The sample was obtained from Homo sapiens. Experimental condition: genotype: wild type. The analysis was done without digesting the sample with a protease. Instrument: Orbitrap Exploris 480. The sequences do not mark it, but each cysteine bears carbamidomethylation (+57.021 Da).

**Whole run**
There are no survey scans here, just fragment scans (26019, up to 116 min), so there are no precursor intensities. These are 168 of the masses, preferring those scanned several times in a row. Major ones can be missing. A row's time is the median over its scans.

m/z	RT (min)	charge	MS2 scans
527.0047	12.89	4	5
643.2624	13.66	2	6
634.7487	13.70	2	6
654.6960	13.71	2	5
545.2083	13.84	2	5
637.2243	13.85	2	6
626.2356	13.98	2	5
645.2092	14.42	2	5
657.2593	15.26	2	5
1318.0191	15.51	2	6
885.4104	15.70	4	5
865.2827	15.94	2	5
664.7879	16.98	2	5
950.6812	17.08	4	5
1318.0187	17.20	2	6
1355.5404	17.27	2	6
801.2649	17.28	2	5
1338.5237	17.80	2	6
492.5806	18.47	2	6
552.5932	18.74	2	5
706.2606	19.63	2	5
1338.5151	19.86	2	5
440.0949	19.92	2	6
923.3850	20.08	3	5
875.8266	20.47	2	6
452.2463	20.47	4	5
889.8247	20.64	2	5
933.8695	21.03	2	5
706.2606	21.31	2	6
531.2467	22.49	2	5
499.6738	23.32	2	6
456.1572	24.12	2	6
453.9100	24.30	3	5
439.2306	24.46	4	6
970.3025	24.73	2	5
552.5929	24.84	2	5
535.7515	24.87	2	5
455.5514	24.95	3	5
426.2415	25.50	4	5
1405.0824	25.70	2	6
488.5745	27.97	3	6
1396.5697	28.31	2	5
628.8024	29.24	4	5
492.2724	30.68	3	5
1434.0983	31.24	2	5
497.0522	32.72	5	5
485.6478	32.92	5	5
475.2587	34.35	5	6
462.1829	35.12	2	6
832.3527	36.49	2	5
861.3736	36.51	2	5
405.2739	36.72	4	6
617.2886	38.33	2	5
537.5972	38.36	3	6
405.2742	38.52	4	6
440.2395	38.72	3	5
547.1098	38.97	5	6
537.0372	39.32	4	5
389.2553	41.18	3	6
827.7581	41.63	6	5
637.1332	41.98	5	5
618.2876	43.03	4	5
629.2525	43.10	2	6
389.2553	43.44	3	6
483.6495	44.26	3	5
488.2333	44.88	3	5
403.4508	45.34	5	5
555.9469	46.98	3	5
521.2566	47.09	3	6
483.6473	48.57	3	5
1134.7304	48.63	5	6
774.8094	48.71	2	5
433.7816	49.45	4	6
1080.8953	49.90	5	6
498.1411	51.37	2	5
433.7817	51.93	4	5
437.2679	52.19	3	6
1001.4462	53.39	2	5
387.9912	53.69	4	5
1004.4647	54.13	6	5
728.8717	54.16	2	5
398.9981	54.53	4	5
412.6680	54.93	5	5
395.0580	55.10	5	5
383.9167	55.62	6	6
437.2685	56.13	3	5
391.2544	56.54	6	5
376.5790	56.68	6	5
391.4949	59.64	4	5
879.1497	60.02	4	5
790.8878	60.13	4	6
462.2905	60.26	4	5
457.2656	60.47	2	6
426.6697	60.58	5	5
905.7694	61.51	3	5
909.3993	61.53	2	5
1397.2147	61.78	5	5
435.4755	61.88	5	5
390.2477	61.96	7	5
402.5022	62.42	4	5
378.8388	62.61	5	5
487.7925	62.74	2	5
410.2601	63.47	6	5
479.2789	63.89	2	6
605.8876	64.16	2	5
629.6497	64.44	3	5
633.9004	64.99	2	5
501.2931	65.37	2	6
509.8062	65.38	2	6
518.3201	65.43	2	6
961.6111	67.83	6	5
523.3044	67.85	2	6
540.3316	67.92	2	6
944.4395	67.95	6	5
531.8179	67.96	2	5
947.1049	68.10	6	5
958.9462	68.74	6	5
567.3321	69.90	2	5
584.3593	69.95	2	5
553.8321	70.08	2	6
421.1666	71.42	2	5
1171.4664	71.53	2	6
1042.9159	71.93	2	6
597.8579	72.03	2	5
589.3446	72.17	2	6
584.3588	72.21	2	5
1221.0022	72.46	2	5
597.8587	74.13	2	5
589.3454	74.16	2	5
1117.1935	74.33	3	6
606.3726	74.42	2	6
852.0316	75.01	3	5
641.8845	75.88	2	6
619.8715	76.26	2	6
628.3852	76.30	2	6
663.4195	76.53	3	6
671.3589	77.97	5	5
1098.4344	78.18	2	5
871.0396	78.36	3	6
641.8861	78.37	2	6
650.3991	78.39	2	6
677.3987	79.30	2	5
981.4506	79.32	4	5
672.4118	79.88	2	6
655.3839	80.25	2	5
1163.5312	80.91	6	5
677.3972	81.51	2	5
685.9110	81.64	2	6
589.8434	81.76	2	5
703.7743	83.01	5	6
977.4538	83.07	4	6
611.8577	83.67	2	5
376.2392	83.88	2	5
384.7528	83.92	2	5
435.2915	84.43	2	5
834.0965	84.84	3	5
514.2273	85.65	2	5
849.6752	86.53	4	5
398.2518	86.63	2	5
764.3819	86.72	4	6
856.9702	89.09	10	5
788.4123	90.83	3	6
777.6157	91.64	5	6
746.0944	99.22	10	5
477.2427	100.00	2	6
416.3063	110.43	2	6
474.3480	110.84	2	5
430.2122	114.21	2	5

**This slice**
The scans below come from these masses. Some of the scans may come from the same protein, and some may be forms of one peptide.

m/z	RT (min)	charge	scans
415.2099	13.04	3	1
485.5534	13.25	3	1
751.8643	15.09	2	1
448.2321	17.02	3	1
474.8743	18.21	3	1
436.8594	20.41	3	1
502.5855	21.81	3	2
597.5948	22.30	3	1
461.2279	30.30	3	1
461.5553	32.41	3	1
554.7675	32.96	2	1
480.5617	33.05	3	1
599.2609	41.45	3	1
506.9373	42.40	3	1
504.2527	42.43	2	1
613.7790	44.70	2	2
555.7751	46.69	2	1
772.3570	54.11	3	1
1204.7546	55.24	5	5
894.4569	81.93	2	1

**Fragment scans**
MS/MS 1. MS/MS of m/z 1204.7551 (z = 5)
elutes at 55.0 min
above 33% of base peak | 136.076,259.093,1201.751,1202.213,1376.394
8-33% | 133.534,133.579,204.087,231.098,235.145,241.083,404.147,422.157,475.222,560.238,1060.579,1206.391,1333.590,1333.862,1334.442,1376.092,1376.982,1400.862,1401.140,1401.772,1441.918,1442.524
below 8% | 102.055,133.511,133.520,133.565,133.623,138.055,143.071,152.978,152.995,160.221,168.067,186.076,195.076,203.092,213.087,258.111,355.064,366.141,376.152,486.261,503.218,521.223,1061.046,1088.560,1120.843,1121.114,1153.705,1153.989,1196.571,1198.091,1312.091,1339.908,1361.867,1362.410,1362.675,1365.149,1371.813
Best match: no peptide assigned

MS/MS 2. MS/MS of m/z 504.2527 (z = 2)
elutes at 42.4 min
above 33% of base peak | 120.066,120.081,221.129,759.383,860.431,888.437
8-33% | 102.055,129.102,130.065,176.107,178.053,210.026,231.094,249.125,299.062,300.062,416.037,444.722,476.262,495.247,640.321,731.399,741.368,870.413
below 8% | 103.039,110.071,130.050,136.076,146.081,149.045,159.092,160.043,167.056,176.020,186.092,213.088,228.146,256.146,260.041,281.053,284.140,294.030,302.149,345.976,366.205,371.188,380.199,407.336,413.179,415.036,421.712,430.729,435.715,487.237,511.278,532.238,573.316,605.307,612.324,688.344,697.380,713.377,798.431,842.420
Best match: FTARPWET
Confidence: 0.99
Alternatives: none
Protein: NADH-ubiquinone oxidoreductase 75 kDa subunit, mitochondrial (NDUFS1, P28331)
Assignments: 102.055 -> y1-18, 120.066 -> y1, 120.081 -> Imm-F, 159.092 -> Imm-W, 221.129 -> a2, 228.146 -> internal-AR, 231.094 -> y2-18, 249.125 -> b2, 256.146 -> internal-PW-28, 284.140 -> internal-PW, 302.149 -> b3-18, 380.199 -> b6(2+), 421.712 -> y7-18(2+), 435.715 -> b7-18(2+), 444.722 -> b7(2+), 476.262 -> b4, 495.247 -> prec-18(2+), 511.278 -> internal-ARPW, 532.238 -> y4, 573.316 -> b5, 688.344 -> y5, 731.399 -> a6, 741.368 -> y6-18, 759.383 -> b6, 842.420 -> y7-18, 860.431 -> y7, 870.413 -> b7-18, 888.437 -> b7

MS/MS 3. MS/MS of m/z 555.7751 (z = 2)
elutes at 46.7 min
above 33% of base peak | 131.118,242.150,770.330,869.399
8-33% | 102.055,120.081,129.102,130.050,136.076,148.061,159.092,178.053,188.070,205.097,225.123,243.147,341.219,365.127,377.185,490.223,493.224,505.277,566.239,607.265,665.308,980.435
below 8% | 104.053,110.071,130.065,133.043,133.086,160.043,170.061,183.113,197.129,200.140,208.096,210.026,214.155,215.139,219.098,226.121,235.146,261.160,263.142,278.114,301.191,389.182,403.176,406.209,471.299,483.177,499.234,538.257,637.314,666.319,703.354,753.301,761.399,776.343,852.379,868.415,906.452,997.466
Best match: LQVYNKCW
Confidence: 0.99
Alternatives: none
Protein: CD59 glycoprotein (CD59, P13987)
Assignments: 133.043 -> Imm-C(cam), 136.076 -> Imm-Y, 159.092 -> Imm-W, 205.097 -> y1, 214.155 -> a2, 225.123 -> b2-17, 235.146 -> internal-VY-28, 242.150 -> b2, 243.147 -> internal-NK, 263.142 -> internal-VY, 278.114 -> internal-YN, 341.219 -> b3, 365.127 -> y2, 377.185 -> internal-VYN, 403.176 -> internal-NKC, 406.209 -> internal-YNK, 493.224 -> y3, 499.234 -> y7(2+), 505.277 -> internal-VYNK, 566.239 -> internal-YNKC, 607.265 -> y4, 753.301 -> y5-17, 770.330 -> y5, 852.379 -> y6-17, 869.399 -> y6, 906.452 -> b7, 980.435 -> y7-17, 997.466 -> y7

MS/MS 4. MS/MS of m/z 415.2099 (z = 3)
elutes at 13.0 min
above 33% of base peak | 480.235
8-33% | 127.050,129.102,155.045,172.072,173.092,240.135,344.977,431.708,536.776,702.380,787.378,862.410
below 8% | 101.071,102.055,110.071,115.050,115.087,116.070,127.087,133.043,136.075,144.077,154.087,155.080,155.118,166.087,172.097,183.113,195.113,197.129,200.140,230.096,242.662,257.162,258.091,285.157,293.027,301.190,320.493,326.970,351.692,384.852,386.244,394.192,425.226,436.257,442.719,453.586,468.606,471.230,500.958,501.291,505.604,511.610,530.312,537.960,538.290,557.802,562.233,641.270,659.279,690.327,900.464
Best match: GNIPCGSKEKPG
Confidence: 0.99
Alternatives: none
Protein: Kallikrein-6 (KLK6, Q92876)
Assignments: 102.055 -> Imm-E, 133.043 -> Imm-C(cam), 144.077 -> a2, 155.045 -> b2-17, 155.080 -> y2-18, 172.072 -> b2, 173.092 -> y2, 230.096 -> internal-PC-28, 257.162 -> a3, 258.091 -> internal-PC, 285.157 -> b3, 301.190 -> y3, 320.493 -> y9(3+), 351.692 -> y7(2+), 386.244 -> internal-KEK, 431.708 -> y8(2+), 471.230 -> y9-18(2+), 480.235 -> y9(2+), 536.776 -> y10(2+), 659.279 -> internal-PCGSKE, 702.380 -> y7, 862.410 -> y8

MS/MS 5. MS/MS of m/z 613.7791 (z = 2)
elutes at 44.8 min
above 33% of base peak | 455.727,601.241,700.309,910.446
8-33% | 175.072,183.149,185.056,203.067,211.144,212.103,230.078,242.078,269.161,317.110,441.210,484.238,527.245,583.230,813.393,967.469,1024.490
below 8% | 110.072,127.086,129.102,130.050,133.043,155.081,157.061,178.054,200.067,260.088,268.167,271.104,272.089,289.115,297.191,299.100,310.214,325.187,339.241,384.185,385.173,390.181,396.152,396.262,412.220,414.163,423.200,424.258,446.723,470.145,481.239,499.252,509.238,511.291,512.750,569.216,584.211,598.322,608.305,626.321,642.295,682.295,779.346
Best match: DSGGPLVCGDHL
Confidence: 0.99
Alternatives: none
Protein: Kallikrein-6 (KLK6, Q92876)
Assignments: 110.072 -> Imm-H, 127.086 -> internal-GP-28, 133.043 -> Imm-C(cam), 155.081 -> internal-GP, 175.072 -> a2, 183.149 -> internal-PL-28, 185.056 -> b2-18, 203.067 -> b2, 211.144 -> internal-PL, 212.103 -> internal-GGP, 242.078 -> b3-18, 260.088 -> b3, 268.167 -> internal-GPL, 269.161 -> y2, 289.115 -> a4, 299.100 -> b4-18, 310.214 -> internal-PLV, 317.110 -> b4, 325.187 -> internal-GGPL, 384.185 -> y3, 396.152 -> b5-18, 414.163 -> b5, 423.200 -> y4-18, 441.210 -> y4, 446.723 -> y8-18(2+), 455.727 -> y8(2+), 470.145 -> internal-CGDH, 484.238 -> y9(2+), 499.252 -> a6, 509.238 -> b6-18, 512.750 -> y10(2+), 527.245 -> b6, 583.230 -> y5-18, 598.322 -> a7, 601.241 -> y5, 608.305 -> b7-18, 626.321 -> b7, 642.295 -> internal-PLVCGD, 682.295 -> y6-18, 700.309 -> y6, 813.393 -> y7, 910.446 -> y8, 967.469 -> y9, 1024.490 -> y10

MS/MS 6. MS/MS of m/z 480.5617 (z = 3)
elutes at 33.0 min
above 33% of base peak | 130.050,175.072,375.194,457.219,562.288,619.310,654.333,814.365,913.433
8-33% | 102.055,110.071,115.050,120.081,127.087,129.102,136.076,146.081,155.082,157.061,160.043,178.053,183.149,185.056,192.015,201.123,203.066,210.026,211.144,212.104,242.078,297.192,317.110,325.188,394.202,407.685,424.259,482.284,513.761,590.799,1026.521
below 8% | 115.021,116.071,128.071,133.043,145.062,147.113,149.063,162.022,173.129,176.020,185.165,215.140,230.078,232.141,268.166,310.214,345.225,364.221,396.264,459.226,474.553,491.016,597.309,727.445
Relative to scan 5, this peptide measures about 213.12 Da heavier. The peaks in common include that scan's b2 and b4. Moved by the same mass: scan 5's y2 to 482.284 (y4 here), y3 to 597.309 (y5 here), y4 to 654.333 (y6 here), y5 to 814.365 (y7 here), y6 to 913.433 (y8 here).
Best match: DSGGPLVCGDHLRG
Confidence: 0.99
Alternatives: none
Protein: Kallikrein-6 (KLK6, Q92876)
Assignments: 110.071 -> Imm-H, 115.050 -> internal-GG, 127.087 -> internal-GP-28, 133.043 -> Imm-C(cam), 145.062 -> internal-SG, 155.082 -> internal-GP, 175.072 -> a2, 183.149 -> internal-PL-28, 185.056 -> b2-18, 203.066 -> b2, 211.144 -> internal-PL, 212.104 -> internal-GGP, 232.141 -> y2, 242.078 -> b3-18, 268.166 -> internal-GPL, 310.214 -> internal-PLV, 317.110 -> b4, 325.188 -> internal-GGPL, 345.225 -> y3, 394.202 -> y11(3+), 407.685 -> y7(2+), 457.219 -> y8(2+), 482.284 -> y4, 513.761 -> y9(2+), 562.288 -> y10(2+), 590.799 -> y11(2+), 597.309 -> y5, 619.310 -> y12(2+), 654.333 -> y6, 814.365 -> y7, 913.433 -> y8, 1026.521 -> y9

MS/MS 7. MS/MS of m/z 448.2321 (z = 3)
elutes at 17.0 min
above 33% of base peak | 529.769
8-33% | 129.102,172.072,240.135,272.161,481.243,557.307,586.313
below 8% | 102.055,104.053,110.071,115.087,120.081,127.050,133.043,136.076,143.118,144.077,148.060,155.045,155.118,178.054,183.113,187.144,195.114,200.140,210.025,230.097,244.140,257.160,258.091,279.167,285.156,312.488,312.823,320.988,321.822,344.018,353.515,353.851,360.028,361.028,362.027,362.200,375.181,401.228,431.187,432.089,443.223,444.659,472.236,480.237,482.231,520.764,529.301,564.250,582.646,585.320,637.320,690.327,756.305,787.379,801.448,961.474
Relative to scan 4, the neutral mass is about 99.07 Da heavier. Shared peaks include scan 4's b2 and b3. Shifted by that mass, divided by the ion's charge: that scan's y2 to 272.161 (y3 here), y7 to 801.448 (y8 here), y7(2+) to 401.228 (y8(2+) here), y8 to 961.474 (y9 here), y8(2+) to 481.243 (y9(2+) here).
Best match: GNIPCGSKEKPGV
Confidence: 0.99
Alternatives: none
Protein: Kallikrein-6 (KLK6, Q92876)
Assignments: 102.055 -> Imm-E, 133.043 -> Imm-C(cam), 144.077 -> a2, 155.045 -> b2-17, 172.072 -> b2, 230.097 -> internal-PC-28, 257.160 -> a3, 258.091 -> internal-PC, 272.161 -> y3, 285.156 -> b3, 353.515 -> y10(3+), 353.851 -> y10(3+) 13C, 401.228 -> y8(2+), 472.236 -> y9-18(2+), 481.243 -> y9(2+), 520.764 -> y10-18(2+), 529.301 -> y5, 529.769 -> y10(2+), 586.313 -> y11(2+), 801.448 -> y8, 961.474 -> y9

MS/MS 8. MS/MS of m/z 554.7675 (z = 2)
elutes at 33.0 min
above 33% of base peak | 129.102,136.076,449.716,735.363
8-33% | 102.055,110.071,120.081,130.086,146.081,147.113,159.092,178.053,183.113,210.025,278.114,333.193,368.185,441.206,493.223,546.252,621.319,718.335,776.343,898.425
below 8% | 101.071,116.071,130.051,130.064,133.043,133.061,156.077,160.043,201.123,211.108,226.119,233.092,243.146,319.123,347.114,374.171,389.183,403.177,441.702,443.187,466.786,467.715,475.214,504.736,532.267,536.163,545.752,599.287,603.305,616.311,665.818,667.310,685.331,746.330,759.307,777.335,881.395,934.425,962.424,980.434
Best match: [-17.0265]-QVYNKCWK
Confidence: 0.99
Alternatives: none
Protein: CD59 glycoprotein (CD59, P13987)
Assignments: 101.071 -> Imm-Q, 129.102 -> y1-18, 130.086 -> y1-17, 133.043 -> Imm-C(cam), 136.076 -> Imm-Y, 147.113 -> y1, 159.092 -> Imm-W, 183.113 -> a2, 211.108 -> b2, 243.146 -> internal-NK, 278.114 -> internal-YN, 333.193 -> y2, 368.185 -> y5(2+), 374.171 -> b3, 403.177 -> internal-NKC, 441.206 -> y6-17(2+), 449.716 -> y6(2+), 475.214 -> y3-18, 493.223 -> y3, 546.252 -> prec-17(2+), 599.287 -> b5-17, 603.305 -> y4-18, 616.311 -> b5, 621.319 -> y4, 718.335 -> y5-17, 735.363 -> y5, 759.307 -> b6-17, 776.343 -> b6, 881.395 -> y6-17, 898.425 -> y6, 934.425 -> a7, 962.424 -> b7

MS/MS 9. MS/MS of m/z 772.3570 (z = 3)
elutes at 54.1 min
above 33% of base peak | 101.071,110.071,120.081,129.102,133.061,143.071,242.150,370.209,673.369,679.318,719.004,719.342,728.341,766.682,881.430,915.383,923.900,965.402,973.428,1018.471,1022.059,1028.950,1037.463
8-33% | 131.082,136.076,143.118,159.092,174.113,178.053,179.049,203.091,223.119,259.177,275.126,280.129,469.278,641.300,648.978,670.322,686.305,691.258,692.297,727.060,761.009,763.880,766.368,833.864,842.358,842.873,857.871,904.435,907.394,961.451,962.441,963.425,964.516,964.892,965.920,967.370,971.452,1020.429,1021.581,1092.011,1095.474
Best match: AGLQVYNKCWKFEHCNFN
Confidence: 0.99
Alternatives: none
Protein: CD59 glycoprotein (CD59, P13987)
Assignments: 101.071 -> a2, 110.071 -> Imm-H, 120.081 -> Imm-F, 133.061 -> y1, 136.076 -> Imm-Y, 159.092 -> Imm-W, 242.150 -> b3, 280.129 -> y2, 370.209 -> b4, 469.278 -> b5, 691.258 -> y5, 766.682 -> prec-17(3+), 833.864 -> y12-17(2+), 842.358 -> y12(2+), 881.430 -> b14(2+), 915.383 -> y13-17(2+), 923.900 -> y13(2+), 961.451 -> b15(2+), 967.370 -> y7, 973.428 -> y14(2+), 1018.471 -> b16(2+), 1028.950 -> y15-17(2+), 1037.463 -> y15(2+), 1092.011 -> b17(2+), 1095.474 -> y8

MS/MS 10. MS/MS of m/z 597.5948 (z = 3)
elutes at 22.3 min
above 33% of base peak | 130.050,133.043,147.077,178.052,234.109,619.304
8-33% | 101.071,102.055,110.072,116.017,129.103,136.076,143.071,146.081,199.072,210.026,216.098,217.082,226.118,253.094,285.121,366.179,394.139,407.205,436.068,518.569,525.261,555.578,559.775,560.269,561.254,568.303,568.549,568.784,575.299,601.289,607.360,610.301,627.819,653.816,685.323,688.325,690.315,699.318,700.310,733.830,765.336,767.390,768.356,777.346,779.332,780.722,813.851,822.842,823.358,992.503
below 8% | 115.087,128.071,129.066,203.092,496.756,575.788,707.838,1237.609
Best match: DHLKICPQGSTCCSQ
Confidence: 0.99
Alternatives: none
Protein: Glypican-4 (GPC4, O75487)
Assignments: 101.071 -> Imm-Q, 110.072 -> Imm-H, 129.066 -> y1-18, 130.050 -> y1-17, 133.043 -> Imm-C(cam), 147.077 -> y1, 216.098 -> y2-18, 217.082 -> y2-17, 226.118 -> internal-PQ, 234.109 -> y2, 253.094 -> b2, 366.179 -> b3, 394.139 -> y3, 496.756 -> b8(2+), 525.261 -> b9(2+), 559.775 -> b10-18(2+), 560.269 -> b10-17(2+), 568.784 -> b10(2+), 607.360 -> b5, 610.301 -> b11-18(2+), 619.304 -> b11(2+), 690.315 -> b12-18(2+), 699.318 -> b12(2+), 767.390 -> b6, 779.332 -> b13(2+), 813.851 -> b14-18(2+), 822.842 -> b14(2+), 992.503 -> b8, 1237.609 -> b11

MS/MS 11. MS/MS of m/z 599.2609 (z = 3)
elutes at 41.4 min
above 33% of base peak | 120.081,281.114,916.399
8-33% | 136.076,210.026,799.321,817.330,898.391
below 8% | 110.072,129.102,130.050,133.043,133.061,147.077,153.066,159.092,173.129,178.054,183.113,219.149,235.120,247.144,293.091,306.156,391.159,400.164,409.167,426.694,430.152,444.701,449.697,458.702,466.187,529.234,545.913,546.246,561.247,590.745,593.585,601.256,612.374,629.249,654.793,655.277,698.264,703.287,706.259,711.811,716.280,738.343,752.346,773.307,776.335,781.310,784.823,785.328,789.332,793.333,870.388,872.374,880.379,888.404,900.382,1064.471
Against scan 8, this peptide measures about 687.24 Da heavier. Recurring here: that scan's b6. Shifted by that mass, divided by the ion's charge: that scan's y5(2+) to 711.811 (y10(2+) here), y6(2+) to 793.333 (y11(2+) here).
Best match: [-17.0265]-QVYNKCWKFEHCN
Confidence: 0.99
Alternatives: none
Protein: CD59 glycoprotein (CD59, P13987)
Assignments: 110.072 -> Imm-H, 120.081 -> Imm-F, 133.043 -> Imm-C(cam), 133.061 -> y1, 136.076 -> Imm-Y, 159.092 -> Imm-W, 183.113 -> a2, 293.091 -> y2, 409.167 -> y6-17(2+), 430.152 -> y3, 590.745 -> y8(2+), 593.585 -> prec-17(3+), 654.793 -> y9(2+), 703.287 -> y10-17(2+), 706.259 -> y5, 711.811 -> y10(2+), 752.346 -> b11(2+), 776.335 -> b6, 784.823 -> y11-17(2+), 785.328 -> y11-17(2+) 13C, 793.333 -> y11(2+), 817.330 -> y6-17, 898.391 -> prec(2+)

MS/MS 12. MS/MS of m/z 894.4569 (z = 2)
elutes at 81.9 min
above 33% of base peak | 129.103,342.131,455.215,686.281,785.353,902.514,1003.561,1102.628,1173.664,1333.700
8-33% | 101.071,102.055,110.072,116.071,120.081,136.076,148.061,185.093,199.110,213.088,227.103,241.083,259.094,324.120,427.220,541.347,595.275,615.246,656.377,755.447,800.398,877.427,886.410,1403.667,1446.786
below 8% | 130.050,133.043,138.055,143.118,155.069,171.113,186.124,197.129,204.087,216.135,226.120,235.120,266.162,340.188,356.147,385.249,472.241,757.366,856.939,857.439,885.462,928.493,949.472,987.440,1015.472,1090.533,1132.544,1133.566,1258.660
Best match: DPELCAVTFVDRPVIG
Confidence: 0.99
Alternatives: none
Protein: Beta-galactosidase (GLB1, P16278)
Assignments: 102.055 -> Imm-E, 120.081 -> Imm-F, 133.043 -> Imm-C(cam), 171.113 -> y2-18, 185.093 -> a2, 197.129 -> internal-PV, 199.110 -> internal-PE-28, 213.088 -> b2, 227.103 -> internal-PE, 324.120 -> b3-18, 340.188 -> internal-PEL, 342.131 -> b3, 385.249 -> y4, 427.220 -> a4, 455.215 -> b4, 541.347 -> y5, 615.246 -> b5, 656.377 -> y6, 686.281 -> b6, 755.447 -> y7, 785.353 -> b7, 800.398 -> b14(2+), 856.939 -> b15(2+), 857.439 -> b15(2+) 13C, 902.514 -> y8, 1003.561 -> y9, 1102.628 -> y10, 1132.544 -> b10, 1173.664 -> y11, 1333.700 -> y12, 1403.667 -> b12, 1446.786 -> y13

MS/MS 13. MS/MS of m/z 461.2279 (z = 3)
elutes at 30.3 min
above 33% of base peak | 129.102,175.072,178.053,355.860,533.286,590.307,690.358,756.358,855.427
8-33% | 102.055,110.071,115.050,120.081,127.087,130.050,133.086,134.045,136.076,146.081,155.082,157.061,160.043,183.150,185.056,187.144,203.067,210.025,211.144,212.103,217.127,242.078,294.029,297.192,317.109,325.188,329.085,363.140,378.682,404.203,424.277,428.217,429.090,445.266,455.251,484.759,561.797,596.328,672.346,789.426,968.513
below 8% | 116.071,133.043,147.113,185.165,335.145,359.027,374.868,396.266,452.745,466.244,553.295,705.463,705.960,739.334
Relative to scan 6, the neutral mass is about 58.00 Da lighter. The peaks in common include that scan's b2 and b4. Shifted by that mass, divided by the ion's charge: scan 6's y4 to 424.277 (y3 here), y6 to 596.328 (y5 here), y7 to 756.358 (y6 here), y7(2+) to 378.682 (y6(2+) here), y8 to 855.427 (y7 here).
Best match: DSGGPLVCGDHLR-[-0.9840]
Confidence: 0.99
Alternatives: none
Protein: Kallikrein-6 (KLK6, Q92876)
Assignments: 110.071 -> Imm-H, 115.050 -> internal-GG, 127.087 -> internal-GP-28, 133.043 -> Imm-C(cam), 155.082 -> internal-GP, 175.072 -> a2, 183.150 -> internal-PL-28, 185.056 -> b2-18, 203.067 -> b2, 211.144 -> internal-PL, 212.103 -> internal-GGP, 242.078 -> b3-18, 317.109 -> b4, 325.188 -> internal-GGPL, 374.868 -> y10(3+), 378.682 -> y6(2+), 424.277 -> y3, 428.217 -> y7(2+), 484.759 -> y8(2+), 533.286 -> y9(2+), 561.797 -> y10(2+), 590.307 -> y11(2+), 596.328 -> y5, 739.334 -> y6-17, 756.358 -> y6, 855.427 -> y7, 968.513 -> y8

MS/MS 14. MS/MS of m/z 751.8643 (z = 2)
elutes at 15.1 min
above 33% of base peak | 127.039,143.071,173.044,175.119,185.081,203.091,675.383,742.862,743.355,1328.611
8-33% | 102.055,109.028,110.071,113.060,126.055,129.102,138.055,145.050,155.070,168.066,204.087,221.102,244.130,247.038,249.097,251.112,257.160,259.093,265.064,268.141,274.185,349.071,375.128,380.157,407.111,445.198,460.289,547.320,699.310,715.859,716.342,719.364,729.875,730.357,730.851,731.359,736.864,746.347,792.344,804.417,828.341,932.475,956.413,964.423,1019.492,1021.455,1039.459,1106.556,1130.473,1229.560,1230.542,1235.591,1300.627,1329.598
Best match: [-17.0265]-QRESSQEQSSVVR
Confidence: 0.99
Alternatives: none
Protein: Kallikrein-6 (KLK6, Q92876)
Assignments: 102.055 -> Imm-E, 175.119 -> y1, 251.112 -> b2-17, 257.160 -> y2-17, 268.141 -> b2, 274.185 -> y2, 380.157 -> b3-17, 460.289 -> y4, 547.320 -> y5, 675.383 -> y6, 699.310 -> b6, 742.862 -> prec-18(2+), 743.355 -> prec-17(2+), 804.417 -> y7, 828.341 -> b7, 932.475 -> y8, 956.413 -> b8, 1019.492 -> y9, 1106.556 -> y10, 1130.473 -> b10, 1229.560 -> b11, 1235.591 -> y11, 1328.611 -> b12

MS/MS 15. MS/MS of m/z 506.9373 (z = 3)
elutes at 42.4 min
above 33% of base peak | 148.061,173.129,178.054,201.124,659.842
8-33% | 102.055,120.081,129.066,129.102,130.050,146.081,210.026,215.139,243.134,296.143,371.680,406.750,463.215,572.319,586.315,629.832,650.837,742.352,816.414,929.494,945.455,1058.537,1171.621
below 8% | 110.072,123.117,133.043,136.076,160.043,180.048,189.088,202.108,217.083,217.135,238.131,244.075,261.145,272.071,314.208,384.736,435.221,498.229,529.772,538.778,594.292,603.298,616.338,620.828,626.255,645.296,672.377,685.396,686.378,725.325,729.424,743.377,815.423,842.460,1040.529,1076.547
Best match: SLLEDKEKVSELE
Confidence: 0.98
Alternatives: none
Protein: Epidermal growth factor receptor kinase substrate 8-like protein 1 (EPS8L1, Q8TE68)
Assignments: 102.055 -> Imm-E, 130.050 -> y1-18, 148.061 -> y1, 173.129 -> a2, 189.088 -> internal-SE-28, 201.124 -> b2, 217.083 -> internal-SE, 243.134 -> y2-18, 261.145 -> y2, 314.208 -> b3, 529.772 -> y9-18(2+), 538.778 -> y9(2+), 594.292 -> y10-18(2+), 603.298 -> y10(2+), 620.828 -> b11-18(2+), 629.832 -> b11(2+), 650.837 -> y11-18(2+), 659.842 -> y11(2+), 686.378 -> b6, 815.423 -> b7, 1058.537 -> y9-18, 1076.547 -> y9

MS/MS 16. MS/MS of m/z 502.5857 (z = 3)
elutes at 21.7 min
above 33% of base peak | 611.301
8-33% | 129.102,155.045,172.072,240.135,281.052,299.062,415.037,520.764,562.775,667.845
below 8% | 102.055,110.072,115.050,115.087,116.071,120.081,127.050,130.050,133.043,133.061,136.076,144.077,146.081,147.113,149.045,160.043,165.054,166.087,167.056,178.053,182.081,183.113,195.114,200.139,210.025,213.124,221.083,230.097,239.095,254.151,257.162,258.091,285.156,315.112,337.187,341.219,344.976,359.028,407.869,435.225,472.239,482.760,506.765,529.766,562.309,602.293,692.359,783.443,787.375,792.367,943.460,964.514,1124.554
Against scan 7, this peptide measures about 163.06 Da heavier. Shared peaks include scan 7's b2 and b3. Shifted by that mass, divided by the ion's charge: scan 7's y3 to 435.225 (y4 here), y5 to 692.359 (y6 here), y8 to 964.514 (y9 here), y8(2+) to 482.760 (y9(2+) here), y9 to 1124.554 (y10 here).
Best match: GNIPCGSKEKPGVY
Confidence: 0.99
Alternatives: none
Protein: Kallikrein-6 (KLK6, Q92876)
Assignments: 102.055 -> Imm-E, 133.043 -> Imm-C(cam), 136.076 -> Imm-Y, 144.077 -> a2, 155.045 -> b2-17, 172.072 -> b2, 182.081 -> y1, 230.097 -> internal-PC-28, 254.151 -> internal-PGV, 257.162 -> a3, 258.091 -> internal-PC, 285.156 -> b3, 315.112 -> internal-PCG, 407.869 -> y11(3+), 435.225 -> y4, 482.760 -> y9(2+), 562.775 -> y10(2+), 602.293 -> y11-18(2+), 611.301 -> y11(2+), 667.845 -> y12(2+), 692.359 -> y6, 964.514 -> y9, 1124.554 -> y10

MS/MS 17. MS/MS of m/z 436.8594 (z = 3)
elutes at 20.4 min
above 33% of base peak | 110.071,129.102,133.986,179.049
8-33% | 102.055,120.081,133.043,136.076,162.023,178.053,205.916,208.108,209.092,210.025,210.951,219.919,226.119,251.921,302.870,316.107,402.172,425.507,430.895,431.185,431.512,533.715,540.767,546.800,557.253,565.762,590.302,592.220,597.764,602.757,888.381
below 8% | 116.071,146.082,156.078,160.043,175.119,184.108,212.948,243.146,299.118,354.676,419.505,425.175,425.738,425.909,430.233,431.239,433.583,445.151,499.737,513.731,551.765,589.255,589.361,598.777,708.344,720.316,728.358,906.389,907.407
Best match: NKCWKFEHC
Confidence: 0.99
Alternatives: none
Protein: CD59 glycoprotein (CD59, P13987)
Assignments: 102.055 -> Imm-E, 110.071 -> Imm-H, 120.081 -> Imm-F, 133.043 -> Imm-C(cam), 179.049 -> y1, 226.119 -> b2-17, 243.146 -> b2, 316.107 -> y2, 431.185 -> prec-17(3+), 445.151 -> y3, 533.715 -> y7(2+), 557.253 -> b8-17(2+), 565.762 -> b8(2+), 589.255 -> b4, 592.220 -> y4, 597.764 -> y8(2+), 720.316 -> y5, 888.381 -> y6-18, 906.389 -> y6

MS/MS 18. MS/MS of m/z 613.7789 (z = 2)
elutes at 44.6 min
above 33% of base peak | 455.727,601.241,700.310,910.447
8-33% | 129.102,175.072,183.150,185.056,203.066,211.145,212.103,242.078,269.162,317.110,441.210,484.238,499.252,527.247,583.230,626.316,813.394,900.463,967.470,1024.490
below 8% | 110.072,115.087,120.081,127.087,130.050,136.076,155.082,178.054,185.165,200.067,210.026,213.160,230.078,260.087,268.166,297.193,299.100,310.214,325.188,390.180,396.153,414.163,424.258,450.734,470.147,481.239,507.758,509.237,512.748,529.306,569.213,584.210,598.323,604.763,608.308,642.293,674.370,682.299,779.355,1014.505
The same precursor as scan 5 and at about the same time. Shared peaks include that scan's y6, y7, y8, y8(2+), y9, y9(2+), y10 and y10(2+).
Best match: DSGGPLVCGDHL
Confidence: 0.99
Alternatives: none
Protein: Kallikrein-6 (KLK6, Q92876)
Assignments: 110.072 -> Imm-H, 127.087 -> internal-GP-28, 155.082 -> internal-GP, 175.072 -> a2, 183.150 -> internal-PL-28, 185.056 -> b2-18, 185.165 -> internal-LV-28, 203.066 -> b2, 211.145 -> internal-PL, 212.103 -> internal-GGP, 213.160 -> internal-LV, 242.078 -> b3-18, 260.087 -> b3, 268.166 -> internal-GPL, 269.162 -> y2, 299.100 -> b4-18, 310.214 -> internal-PLV, 317.110 -> b4, 325.188 -> internal-GGPL, 396.153 -> b5-18, 414.163 -> b5, 441.210 -> y4, 455.727 -> y8(2+), 470.147 -> internal-CGDH, 484.238 -> y9(2+), 499.252 -> a6, 509.237 -> b6-18, 512.748 -> y10(2+), 527.247 -> b6, 583.230 -> y5-18, 598.323 -> a7, 601.241 -> y5, 608.308 -> b7-18, 626.316 -> b7, 642.293 -> internal-PLVCGD, 682.299 -> y6-18, 700.310 -> y6, 813.394 -> y7, 910.447 -> y8, 967.470 -> y9, 1024.490 -> y10

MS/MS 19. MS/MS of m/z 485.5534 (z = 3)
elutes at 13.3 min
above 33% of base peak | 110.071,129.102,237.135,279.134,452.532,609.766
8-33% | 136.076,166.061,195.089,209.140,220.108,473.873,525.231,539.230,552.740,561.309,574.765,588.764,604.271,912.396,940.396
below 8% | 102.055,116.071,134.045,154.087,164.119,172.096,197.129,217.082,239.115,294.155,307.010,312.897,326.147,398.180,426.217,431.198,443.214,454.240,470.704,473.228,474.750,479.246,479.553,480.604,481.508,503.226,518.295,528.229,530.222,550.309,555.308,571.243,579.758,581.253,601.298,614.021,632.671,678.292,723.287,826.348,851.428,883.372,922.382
Best match: VHGGPCDKTSHPY
Confidence: 0.99
Alternatives: none
Protein: Kallikrein-6 (KLK6, Q92876)
Assignments: 110.071 -> Imm-H, 136.076 -> Imm-Y, 195.089 -> internal-HG, 209.140 -> a2, 237.135 -> b2, 279.134 -> y2, 294.155 -> b3, 326.147 -> internal-TSH, 398.180 -> y3-18, 452.532 -> y12(3+), 454.240 -> internal-KTSH, 479.553 -> prec-18(3+), 503.226 -> y4, 552.740 -> y9(2+), 579.758 -> b11-18(2+), 581.253 -> y10(2+), 588.764 -> b11(2+), 604.271 -> y5, 609.766 -> y11(2+), 678.292 -> y12(2+), 723.287 -> b7

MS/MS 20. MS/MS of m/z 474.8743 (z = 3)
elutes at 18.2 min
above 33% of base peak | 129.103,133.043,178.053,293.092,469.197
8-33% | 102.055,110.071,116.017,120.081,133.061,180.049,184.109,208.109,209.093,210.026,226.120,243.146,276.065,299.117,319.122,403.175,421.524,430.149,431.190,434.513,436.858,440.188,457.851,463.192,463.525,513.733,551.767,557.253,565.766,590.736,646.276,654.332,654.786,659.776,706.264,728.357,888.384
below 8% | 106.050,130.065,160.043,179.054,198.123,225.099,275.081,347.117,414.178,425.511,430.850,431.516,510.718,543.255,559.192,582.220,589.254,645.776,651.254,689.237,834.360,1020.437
Compared with scan 17, this peptide measures about 114.04 Da heavier. Recurring here: scan 17's b2, b4 and b8(2+). Shifted by that mass: that scan's y1 to 293.092 (y2 here), y2 to 430.149 (y3 here), y3 to 559.192 (y4 here), y4 to 706.264 (y5 here), y5 to 834.360 (y6 here).
Best match: NKCWKFEHCN
Confidence: 0.99
Alternatives: none
Protein: CD59 glycoprotein (CD59, P13987)
Assignments: 102.055 -> Imm-E, 110.071 -> Imm-H, 120.081 -> Imm-F, 133.043 -> Imm-C(cam), 133.061 -> y1, 226.120 -> b2-17, 243.146 -> b2, 275.081 -> y2-18, 276.065 -> y2-17, 293.092 -> y2, 319.122 -> internal-CW-28, 347.117 -> internal-CW, 403.175 -> b3, 414.178 -> internal-FEH, 430.149 -> y3, 436.858 -> y9(3+), 469.197 -> prec-17(3+), 510.718 -> y7(2+), 557.253 -> b8-17(2+), 559.192 -> y4, 565.766 -> b8(2+), 582.220 -> y8-17(2+), 589.254 -> b4, 590.736 -> y8(2+), 645.776 -> b9(2+), 646.276 -> y9-17(2+), 654.786 -> y9(2+), 689.237 -> y5-17, 706.264 -> y5, 834.360 -> y6, 1020.437 -> y7

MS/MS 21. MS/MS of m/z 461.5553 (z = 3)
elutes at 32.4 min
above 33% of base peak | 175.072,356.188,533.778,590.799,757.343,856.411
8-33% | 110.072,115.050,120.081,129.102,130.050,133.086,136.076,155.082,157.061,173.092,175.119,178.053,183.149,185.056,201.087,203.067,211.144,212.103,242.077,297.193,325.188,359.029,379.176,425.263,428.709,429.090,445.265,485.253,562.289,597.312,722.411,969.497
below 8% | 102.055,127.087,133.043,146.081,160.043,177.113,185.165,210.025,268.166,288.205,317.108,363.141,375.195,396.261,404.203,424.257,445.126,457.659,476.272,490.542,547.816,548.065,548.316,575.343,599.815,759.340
Against scan 13, the neutral mass is about 0.98 Da heavier. Recurring here: scan 13's b2 and b4. Moved by the same mass, divided by the ion's charge: scan 13's y3 to 425.263, y5 to 597.312, y6 to 757.343, y6(2+) to 379.176, y7 to 856.411.
Best match: DSGGPLVCGDHLR
Confidence: 0.99
Alternatives: none
Protein: Kallikrein-6 (KLK6, Q92876)
Assignments: 110.072 -> Imm-H, 115.050 -> internal-GG, 127.087 -> internal-GP-28, 133.043 -> Imm-C(cam), 155.082 -> internal-GP, 175.072 -> a2, 175.119 -> y1, 183.149 -> internal-PL-28, 185.056 -> b2-18, 203.067 -> b2, 211.144 -> internal-PL, 212.103 -> internal-GGP, 242.077 -> b3-18, 268.166 -> internal-GPL, 288.205 -> y2, 317.108 -> b4, 325.188 -> internal-GGPL, 375.195 -> y10(3+), 379.176 -> y6(2+), 425.263 -> y3, 428.709 -> y7(2+), 485.253 -> y8(2+), 533.778 -> y9(2+), 562.289 -> y10(2+), 590.799 -> y11(2+), 597.312 -> y5, 757.343 -> y6, 856.411 -> y7, 969.497 -> y8

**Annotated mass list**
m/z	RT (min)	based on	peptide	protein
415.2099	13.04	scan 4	GNIPCGSKEKPG	KLK6
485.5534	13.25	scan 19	VHGGPCDKTSHPY	KLK6
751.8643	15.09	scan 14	[-17.0265]-QRESSQEQSSVVR	KLK6
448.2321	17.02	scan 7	GNIPCGSKEKPGV	KLK6
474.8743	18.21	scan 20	NKCWKFEHCN	CD59
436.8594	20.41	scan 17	NKCWKFEHC	CD59
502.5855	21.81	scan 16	GNIPCGSKEKPGVY	KLK6
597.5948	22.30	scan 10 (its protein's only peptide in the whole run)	DHLKICPQGSTCCSQ	GPC4 (rests on one peptide)
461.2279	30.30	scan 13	DSGGPLVCGDHLR-[-0.9840]	KLK6
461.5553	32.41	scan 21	DSGGPLVCGDHLR	KLK6
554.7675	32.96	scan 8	[-17.0265]-QVYNKCWK	CD59
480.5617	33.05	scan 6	DSGGPLVCGDHLRG	KLK6
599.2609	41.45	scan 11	[-17.0265]-QVYNKCWKFEHCN	CD59
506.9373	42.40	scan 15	SLLEDKEKVSELE	EPS8L1
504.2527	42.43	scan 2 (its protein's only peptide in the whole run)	FTARPWET	NDUFS1 (rests on one peptide)
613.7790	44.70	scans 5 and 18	DSGGPLVCGDHL	KLK6
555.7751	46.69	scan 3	LQVYNKCW	CD59
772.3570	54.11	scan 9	AGLQVYNKCWKFEHCNFN	CD59
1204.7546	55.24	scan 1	unlabelled	-
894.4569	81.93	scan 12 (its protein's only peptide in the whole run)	DPELCAVTFVDRPVIG	GLB1 (rests on one peptide)

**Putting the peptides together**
- Scans 3, 8, 9, 11, 17 and 20: 6 peptides of CD59 glycoprotein (CD59, P13987). These scans cover residues 56-73 of its 128 residues.
- Scans 4, 5, 6, 7, 13, 14, 16, 18, 19 and 21: 8 peptides of Kallikrein-6 (KLK6, Q92876). These scans cover residues 23-35, 79-91, 196-209 and 214-227 of its 244 residues.